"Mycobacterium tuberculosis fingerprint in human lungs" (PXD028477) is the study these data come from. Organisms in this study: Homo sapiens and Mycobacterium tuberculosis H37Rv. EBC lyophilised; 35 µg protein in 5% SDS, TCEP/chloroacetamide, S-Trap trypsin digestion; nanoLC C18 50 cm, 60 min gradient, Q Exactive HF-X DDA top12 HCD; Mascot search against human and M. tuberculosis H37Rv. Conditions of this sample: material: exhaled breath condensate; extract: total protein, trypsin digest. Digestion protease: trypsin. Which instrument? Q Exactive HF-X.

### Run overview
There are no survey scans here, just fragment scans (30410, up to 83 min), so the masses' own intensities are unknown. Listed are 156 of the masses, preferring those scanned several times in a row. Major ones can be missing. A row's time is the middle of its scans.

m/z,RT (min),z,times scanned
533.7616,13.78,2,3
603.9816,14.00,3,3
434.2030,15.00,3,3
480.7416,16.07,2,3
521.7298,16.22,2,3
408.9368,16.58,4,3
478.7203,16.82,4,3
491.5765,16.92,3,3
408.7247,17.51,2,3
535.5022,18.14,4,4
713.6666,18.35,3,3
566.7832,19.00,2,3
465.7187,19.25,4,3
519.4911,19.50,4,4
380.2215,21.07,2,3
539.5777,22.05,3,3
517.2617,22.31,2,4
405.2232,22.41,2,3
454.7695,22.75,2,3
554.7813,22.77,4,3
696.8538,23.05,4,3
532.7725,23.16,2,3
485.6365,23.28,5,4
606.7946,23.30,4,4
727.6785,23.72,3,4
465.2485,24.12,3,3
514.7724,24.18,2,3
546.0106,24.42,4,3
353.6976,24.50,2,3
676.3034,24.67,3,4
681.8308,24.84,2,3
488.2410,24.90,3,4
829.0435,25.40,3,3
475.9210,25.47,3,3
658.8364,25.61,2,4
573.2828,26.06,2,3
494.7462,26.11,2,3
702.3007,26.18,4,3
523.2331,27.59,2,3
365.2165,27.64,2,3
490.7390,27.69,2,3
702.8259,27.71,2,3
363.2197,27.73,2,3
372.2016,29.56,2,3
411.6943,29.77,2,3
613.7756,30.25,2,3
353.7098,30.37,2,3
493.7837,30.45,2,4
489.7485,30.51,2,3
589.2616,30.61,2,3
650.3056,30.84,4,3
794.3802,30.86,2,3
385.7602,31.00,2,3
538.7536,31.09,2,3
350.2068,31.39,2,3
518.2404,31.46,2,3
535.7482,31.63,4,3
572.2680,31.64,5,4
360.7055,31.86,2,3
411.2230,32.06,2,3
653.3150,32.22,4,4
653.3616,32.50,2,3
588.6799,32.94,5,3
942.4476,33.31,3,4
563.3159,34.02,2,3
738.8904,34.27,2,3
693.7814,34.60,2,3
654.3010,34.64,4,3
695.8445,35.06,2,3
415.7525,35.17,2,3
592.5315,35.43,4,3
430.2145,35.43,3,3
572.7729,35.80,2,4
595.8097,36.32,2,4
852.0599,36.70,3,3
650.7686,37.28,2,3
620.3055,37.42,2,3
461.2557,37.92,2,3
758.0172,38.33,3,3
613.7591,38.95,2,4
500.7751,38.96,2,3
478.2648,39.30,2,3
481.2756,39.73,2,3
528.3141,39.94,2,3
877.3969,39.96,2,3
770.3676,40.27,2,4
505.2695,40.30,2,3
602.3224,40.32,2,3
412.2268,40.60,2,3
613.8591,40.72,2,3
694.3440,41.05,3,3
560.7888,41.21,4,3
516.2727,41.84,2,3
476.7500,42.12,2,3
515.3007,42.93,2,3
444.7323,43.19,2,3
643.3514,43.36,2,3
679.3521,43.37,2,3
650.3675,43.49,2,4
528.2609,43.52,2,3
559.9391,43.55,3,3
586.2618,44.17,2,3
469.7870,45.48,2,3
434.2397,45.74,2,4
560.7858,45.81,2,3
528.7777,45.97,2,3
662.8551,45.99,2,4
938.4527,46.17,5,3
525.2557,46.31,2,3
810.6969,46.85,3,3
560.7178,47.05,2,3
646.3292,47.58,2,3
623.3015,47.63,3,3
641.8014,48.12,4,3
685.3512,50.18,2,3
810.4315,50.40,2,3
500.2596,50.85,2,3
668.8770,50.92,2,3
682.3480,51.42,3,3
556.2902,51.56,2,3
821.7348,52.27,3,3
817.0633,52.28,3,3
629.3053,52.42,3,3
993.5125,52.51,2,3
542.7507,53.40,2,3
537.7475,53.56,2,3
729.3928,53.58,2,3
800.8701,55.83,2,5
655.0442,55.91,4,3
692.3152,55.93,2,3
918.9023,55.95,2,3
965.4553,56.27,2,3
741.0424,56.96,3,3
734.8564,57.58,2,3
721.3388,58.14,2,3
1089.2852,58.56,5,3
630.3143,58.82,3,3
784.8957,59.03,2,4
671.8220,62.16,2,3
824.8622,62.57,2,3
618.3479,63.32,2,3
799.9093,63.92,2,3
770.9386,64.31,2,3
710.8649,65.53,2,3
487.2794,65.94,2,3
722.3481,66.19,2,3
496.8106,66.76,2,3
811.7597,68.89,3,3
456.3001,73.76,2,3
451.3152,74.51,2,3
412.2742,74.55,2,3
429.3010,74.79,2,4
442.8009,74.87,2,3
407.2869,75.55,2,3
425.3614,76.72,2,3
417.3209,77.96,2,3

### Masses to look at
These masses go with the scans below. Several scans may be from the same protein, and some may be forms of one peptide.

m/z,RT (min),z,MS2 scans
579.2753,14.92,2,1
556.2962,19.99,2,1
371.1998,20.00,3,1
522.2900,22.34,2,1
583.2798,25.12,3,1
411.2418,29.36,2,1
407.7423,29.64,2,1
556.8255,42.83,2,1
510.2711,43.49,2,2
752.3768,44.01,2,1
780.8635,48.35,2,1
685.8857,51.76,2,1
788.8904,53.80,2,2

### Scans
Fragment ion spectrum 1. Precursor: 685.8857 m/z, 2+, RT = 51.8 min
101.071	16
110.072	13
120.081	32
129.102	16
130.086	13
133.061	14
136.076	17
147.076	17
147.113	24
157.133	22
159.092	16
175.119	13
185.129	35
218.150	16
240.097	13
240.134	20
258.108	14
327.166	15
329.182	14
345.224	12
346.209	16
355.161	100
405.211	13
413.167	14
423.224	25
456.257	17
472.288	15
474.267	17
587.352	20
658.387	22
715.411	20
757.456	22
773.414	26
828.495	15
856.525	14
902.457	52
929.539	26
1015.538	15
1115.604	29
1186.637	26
Suggested sequence: IAAGETLEQLGLR, 99%
From: Pyruvate carboxylase (pca, I6YEU0)
Fragment matches:
ion	m/z
b_2	185.129
y_10	1115.604
y_11	1186.637
y_8	929.539
a_2	157.133
y_6	715.411
Imm-Q	101.071
y_7	828.495
int AGE	258.108
y_1	175.119
int AGE-H2O	240.097
y_3	345.224

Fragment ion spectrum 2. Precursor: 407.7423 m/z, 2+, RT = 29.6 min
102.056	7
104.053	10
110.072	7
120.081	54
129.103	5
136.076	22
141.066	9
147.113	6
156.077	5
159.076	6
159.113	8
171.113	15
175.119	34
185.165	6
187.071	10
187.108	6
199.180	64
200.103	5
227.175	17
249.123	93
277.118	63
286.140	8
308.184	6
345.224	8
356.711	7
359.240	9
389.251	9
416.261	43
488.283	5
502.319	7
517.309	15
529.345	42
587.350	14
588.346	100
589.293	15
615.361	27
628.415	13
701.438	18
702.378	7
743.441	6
Suggested sequence: ADVLAAVR, 99%
From: Putative arylamide transporter (Rv2571c, P9WL89)
Fragment matches:
ion	m/z
y_4	416.261
y_5	529.345
y_1	175.119
y_6	628.415
b_2	187.071
y_3	345.224
b_3	286.140
a_2	159.076
y_7	743.441

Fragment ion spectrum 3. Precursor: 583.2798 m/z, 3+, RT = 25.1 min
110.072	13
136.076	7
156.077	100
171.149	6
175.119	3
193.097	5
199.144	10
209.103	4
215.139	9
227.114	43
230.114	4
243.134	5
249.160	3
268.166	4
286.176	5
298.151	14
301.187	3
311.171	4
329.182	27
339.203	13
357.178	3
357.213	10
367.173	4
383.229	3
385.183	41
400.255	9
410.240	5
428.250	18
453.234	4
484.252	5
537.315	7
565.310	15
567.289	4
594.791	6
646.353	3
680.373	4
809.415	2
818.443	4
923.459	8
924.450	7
Suggested sequence: ITTEDPAN(+0.98)GFRPDTGR, 45%
From: Pyruvate carboxylase (pca, I6YEU0), if the peptide is right
Fragment matches:
ion	m/z
b_2	215.139
y_11^2	594.791
y_8^2	453.234
y_1	175.119

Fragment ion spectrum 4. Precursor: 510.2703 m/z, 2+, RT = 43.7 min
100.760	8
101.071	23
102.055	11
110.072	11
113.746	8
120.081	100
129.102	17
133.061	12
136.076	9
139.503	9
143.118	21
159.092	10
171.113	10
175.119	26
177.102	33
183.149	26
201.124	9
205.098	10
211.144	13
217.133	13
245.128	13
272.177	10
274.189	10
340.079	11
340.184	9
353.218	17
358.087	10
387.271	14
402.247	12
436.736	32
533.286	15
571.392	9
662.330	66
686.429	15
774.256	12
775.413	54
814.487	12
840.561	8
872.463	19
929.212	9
Suggested sequence: FPLEMVQR, 99%
From: Glycogen phosphorylase (glgP, P9WMW1)
Fragment matches:
ion	m/z
Imm-F	120.081
y_5	662.330
y_6	775.413
y_7^2	436.736
y_1	175.119
int PL-CO	183.149
Imm-Q	101.071
y_7	872.463
y_4	533.286
int PL	211.144
b_2	245.128
a_2	217.133
y_3	402.247
Imm-E	102.055
int PLE	340.184

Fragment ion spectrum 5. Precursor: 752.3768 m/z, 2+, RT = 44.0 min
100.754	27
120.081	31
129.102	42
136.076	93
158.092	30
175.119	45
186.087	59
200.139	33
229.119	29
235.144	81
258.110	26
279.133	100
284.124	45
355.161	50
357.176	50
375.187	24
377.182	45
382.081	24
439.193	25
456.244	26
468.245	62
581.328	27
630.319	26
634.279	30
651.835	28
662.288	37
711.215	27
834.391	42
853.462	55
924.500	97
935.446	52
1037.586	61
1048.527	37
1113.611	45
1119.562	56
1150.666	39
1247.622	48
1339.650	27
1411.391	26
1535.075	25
Suggested sequence: NAAGAALTSLADSADR, 99%
From: Transcriptional regulator Rv0485 (Rv0485, P9WKV1)
Fragment matches:
ion	m/z
b_2	186.087
y_11	1119.562
y_9	935.446
y_13	1247.622
y_1	175.119
y_8	834.391
y_10	1048.527
y_6	634.279
a_2	158.092
b_6-NH3	439.193
Probably co-isolated: DPAALIAINQVSHR/2 at m/z 752.92, with b_3 284.124, b_4 355.161, b_5 468.245, b_6 581.328, y_7 853.462, y_8 924.500, y_9 1037.586, y_10 1150.666

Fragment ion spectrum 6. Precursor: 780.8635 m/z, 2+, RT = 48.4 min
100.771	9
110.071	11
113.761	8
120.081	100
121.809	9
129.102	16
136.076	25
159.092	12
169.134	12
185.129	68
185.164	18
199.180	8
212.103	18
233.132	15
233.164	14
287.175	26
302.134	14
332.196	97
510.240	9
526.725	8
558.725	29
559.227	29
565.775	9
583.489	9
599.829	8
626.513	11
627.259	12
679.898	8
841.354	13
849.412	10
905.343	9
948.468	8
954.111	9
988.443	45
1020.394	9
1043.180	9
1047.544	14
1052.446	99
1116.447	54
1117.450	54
Suggested sequence: IAFLPNYDM(+15.99)SM(+15.99)AR, 90%
From: Glycogen phosphorylase (glgP, P9WMW1)
Fragment matches:
ion	m/z
Imm-F	120.081
y_9-CH4SO	1052.446
b_3	332.196
b_2	185.129
y_9 iso1	1117.450
y_9	1116.447
y_9^2 iso1	559.227
y_9^2	558.725
Imm-Y	136.076
int PN	212.103
y_7-CH4SO	841.354
y_5	627.259
y_7	905.343
y_9-CH4SO^2	526.725

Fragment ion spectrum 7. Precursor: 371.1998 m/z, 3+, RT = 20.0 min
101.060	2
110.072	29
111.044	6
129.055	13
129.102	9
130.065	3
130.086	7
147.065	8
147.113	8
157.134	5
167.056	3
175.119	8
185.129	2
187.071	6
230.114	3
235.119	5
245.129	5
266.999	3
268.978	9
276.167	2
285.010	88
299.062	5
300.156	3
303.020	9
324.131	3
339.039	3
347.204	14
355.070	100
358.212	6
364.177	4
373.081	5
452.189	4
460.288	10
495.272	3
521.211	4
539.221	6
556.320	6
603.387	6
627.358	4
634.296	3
Suggested sequence: DAHQSLLATR, 99%
From: Pyruvate carboxylase (pca, I6YEU0)
Fragment matches:
ion	m/z
Imm-H	110.072
y_3	347.204
y_4	460.288
y_1	175.119
b_2	187.071
b_5	539.221
b_4	452.189
b_5-H2O	521.211
b_6-H2O	634.296
b_3	324.131
y_2	276.167

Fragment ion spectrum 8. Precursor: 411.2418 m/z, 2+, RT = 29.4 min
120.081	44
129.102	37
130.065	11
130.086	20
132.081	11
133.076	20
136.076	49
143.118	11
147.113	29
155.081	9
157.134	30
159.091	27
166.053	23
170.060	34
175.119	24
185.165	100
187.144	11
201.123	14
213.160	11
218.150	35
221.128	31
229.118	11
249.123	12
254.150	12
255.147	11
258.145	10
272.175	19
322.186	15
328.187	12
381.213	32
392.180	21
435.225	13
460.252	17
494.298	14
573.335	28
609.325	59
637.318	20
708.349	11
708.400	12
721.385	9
Suggested sequence: LVDLYAK, 99%
From: GTP cyclohydrolase 1 (folE, P9WN57)
Fragment matches:
ion	m/z
a_2	185.165
y_5	609.325
Imm-Y	136.076
y_1-H2O	129.102
y_2	218.150
y_3	381.213
y_1	147.113
int DLY	392.180
y_1-NH3	130.086
y_2-NH3	201.123
y_4	494.298
b_3	328.187
y_6	708.400
b_2	213.160
int DL	229.118

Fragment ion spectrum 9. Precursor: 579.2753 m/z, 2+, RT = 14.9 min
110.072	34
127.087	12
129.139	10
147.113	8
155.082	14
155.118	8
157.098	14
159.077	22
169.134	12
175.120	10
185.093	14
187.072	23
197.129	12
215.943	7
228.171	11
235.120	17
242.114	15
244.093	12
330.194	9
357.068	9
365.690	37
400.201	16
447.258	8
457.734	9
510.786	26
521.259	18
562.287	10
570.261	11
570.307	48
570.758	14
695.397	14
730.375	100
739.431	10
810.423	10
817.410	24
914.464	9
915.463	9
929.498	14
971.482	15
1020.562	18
Suggested sequence: DAGPSPADASAAK, 99%
From: Acyl-CoA dehydrogenase FadE26 (fadE26, I6YCA3)
Fragment matches:
ion	m/z
y_8	730.375
y_8^2	365.690
y_9	817.410
b_2	187.072
a_2	159.077
y_9-H2O^2	400.201
y_11	971.482
int GPS	242.114
int PS	185.093
int GP	155.082
int PS-CO	157.098
parent-NH3^2	570.758
int GP-CO	127.087
b_3	244.093
y_6	562.287
y_10^2	457.734
y_10 iso1	915.463
y_10	914.464
y_1	147.113
y_5	447.258

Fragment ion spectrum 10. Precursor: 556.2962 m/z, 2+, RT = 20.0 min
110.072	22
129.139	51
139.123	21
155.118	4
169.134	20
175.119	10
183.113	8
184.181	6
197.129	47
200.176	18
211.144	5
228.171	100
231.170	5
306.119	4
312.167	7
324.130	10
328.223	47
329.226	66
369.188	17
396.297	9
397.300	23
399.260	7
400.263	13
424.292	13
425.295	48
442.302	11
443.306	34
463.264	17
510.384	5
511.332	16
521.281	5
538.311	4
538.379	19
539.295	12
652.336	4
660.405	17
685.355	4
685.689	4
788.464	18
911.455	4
Suggested sequence: DAHQSLLATR, 90%
From: Pyruvate carboxylase (pca, I6YEU0)
Fragment matches:
ion	m/z
Imm-H	110.072
y_7	788.464
y_6	660.405
y_8^2	463.264
y_1	175.119
b_3	324.130
b_3-H2O	306.119

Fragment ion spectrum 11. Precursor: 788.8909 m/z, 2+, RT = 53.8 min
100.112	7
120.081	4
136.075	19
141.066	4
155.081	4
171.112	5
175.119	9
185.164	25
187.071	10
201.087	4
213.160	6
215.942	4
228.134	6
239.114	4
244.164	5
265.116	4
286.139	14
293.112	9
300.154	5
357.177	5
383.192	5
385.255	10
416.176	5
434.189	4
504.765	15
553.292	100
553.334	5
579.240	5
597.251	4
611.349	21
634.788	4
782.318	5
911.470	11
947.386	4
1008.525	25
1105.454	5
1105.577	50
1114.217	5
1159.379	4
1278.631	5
Suggested sequence: GELGDPPGGWPEPLR, 99%
From: Pyruvate carboxylase (pca, I6YEU0)
Fragment matches:
ion	m/z
y_10^2	553.292
y_10	1105.577
y_9	1008.525
y_5	611.349
y_9^2	504.765
int LGD	286.139
y_8	911.470
b_2	187.071
y_3	385.255
y_1	175.119
int LG	171.112
b_4	357.177
b_3	300.154
int LGDP	383.192
int PG	155.081

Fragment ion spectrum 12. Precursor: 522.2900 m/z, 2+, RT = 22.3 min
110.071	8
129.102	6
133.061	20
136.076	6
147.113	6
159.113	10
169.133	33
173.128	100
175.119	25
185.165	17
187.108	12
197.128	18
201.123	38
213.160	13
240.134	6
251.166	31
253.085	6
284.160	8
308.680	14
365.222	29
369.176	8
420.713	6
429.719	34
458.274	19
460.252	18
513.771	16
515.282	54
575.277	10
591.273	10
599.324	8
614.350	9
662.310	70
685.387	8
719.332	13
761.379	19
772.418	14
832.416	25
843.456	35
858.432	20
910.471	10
Suggested sequence: SIASAVPAAEK, 99%
From: Pyruvate carboxylase (pca, I6YEU0)
Fragment matches:
ion	m/z
a_2	173.128
y_5	515.282
b_2	201.123
y_9	843.456
parent-NH3^2	513.771
y_8	772.418
y_6	614.350
y_7	685.387
int PAAE	369.176
int PAA	240.134
y_1	147.113
y_1-H2O	129.102
Probably co-isolated: VSPVSDGLDR/2 at m/z 522.77, with y_1 175.119, b_2 187.108, b_3 284.160, y_4 460.252, y_5 575.277, y_6 662.310, y_7 761.379, y_8 858.432

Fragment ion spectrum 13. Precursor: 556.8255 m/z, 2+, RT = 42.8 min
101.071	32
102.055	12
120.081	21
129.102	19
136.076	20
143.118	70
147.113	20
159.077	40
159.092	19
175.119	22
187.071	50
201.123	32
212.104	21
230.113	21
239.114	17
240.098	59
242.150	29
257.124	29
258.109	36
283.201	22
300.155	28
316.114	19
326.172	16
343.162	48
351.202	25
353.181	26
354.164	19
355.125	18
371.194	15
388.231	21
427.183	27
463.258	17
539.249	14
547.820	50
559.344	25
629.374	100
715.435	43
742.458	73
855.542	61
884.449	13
Suggested sequence: QEILAGIGGVR, 99%
From: Glycogen phosphorylase (glgP, P9WMW1)
Fragment matches:
ion	m/z
y_7	629.374
y_8	742.458
y_9	855.542
b_2-H2O	240.098
parent-H2O^2	547.820
b_2	258.109
a_1	101.071
int LAG	242.150
b_3-H2O	353.181
y_1	175.119
a_2	230.113
y_4	388.231
b_3-NH3	354.164
b_3	371.194
Imm-E	102.055

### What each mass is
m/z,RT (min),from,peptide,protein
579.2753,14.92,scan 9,DAGPSPADASAAK,fadE26
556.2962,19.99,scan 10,DAHQSLLATR,pca
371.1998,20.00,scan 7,DAHQSLLATR,pca
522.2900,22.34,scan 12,SIASAVPAAEK,pca
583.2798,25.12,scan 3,ITTEDPAN(+0.98)GFRPDTGR (only a guess),"pca, if the peptide is right"
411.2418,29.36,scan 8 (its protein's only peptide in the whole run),LVDLYAK,folE (rests on one peptide)
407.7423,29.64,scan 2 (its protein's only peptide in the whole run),ADVLAAVR,Rv2571c (rests on one peptide)
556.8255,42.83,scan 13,QEILAGIGGVR,glgP
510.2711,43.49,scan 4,FPLEMVQR,glgP
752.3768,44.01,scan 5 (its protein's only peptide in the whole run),NAAGAALTSLADSADR,Rv0485 (rests on one peptide)
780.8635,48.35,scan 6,IAFLPNYDM(+15.99)SM(+15.99)AR,glgP
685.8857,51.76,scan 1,IAAGETLEQLGLR,pca
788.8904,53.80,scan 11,GELGDPPGGWPEPLR,pca

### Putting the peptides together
- Scans 1, 7, 10, 11 and 12: 4 peptides of Pyruvate carboxylase (pca, I6YEU0). These scans cover residues 315-327, 533-542, 909-923 and 1043-1053 of its 1127 residues. Scan 3 may belong here too.
- Scans 4, 6 and 13: 3 peptides of Glycogen phosphorylase (glgP, P9WMW1). These scans cover residues 256-266, 335-342 and 580-592 of its 863 residues.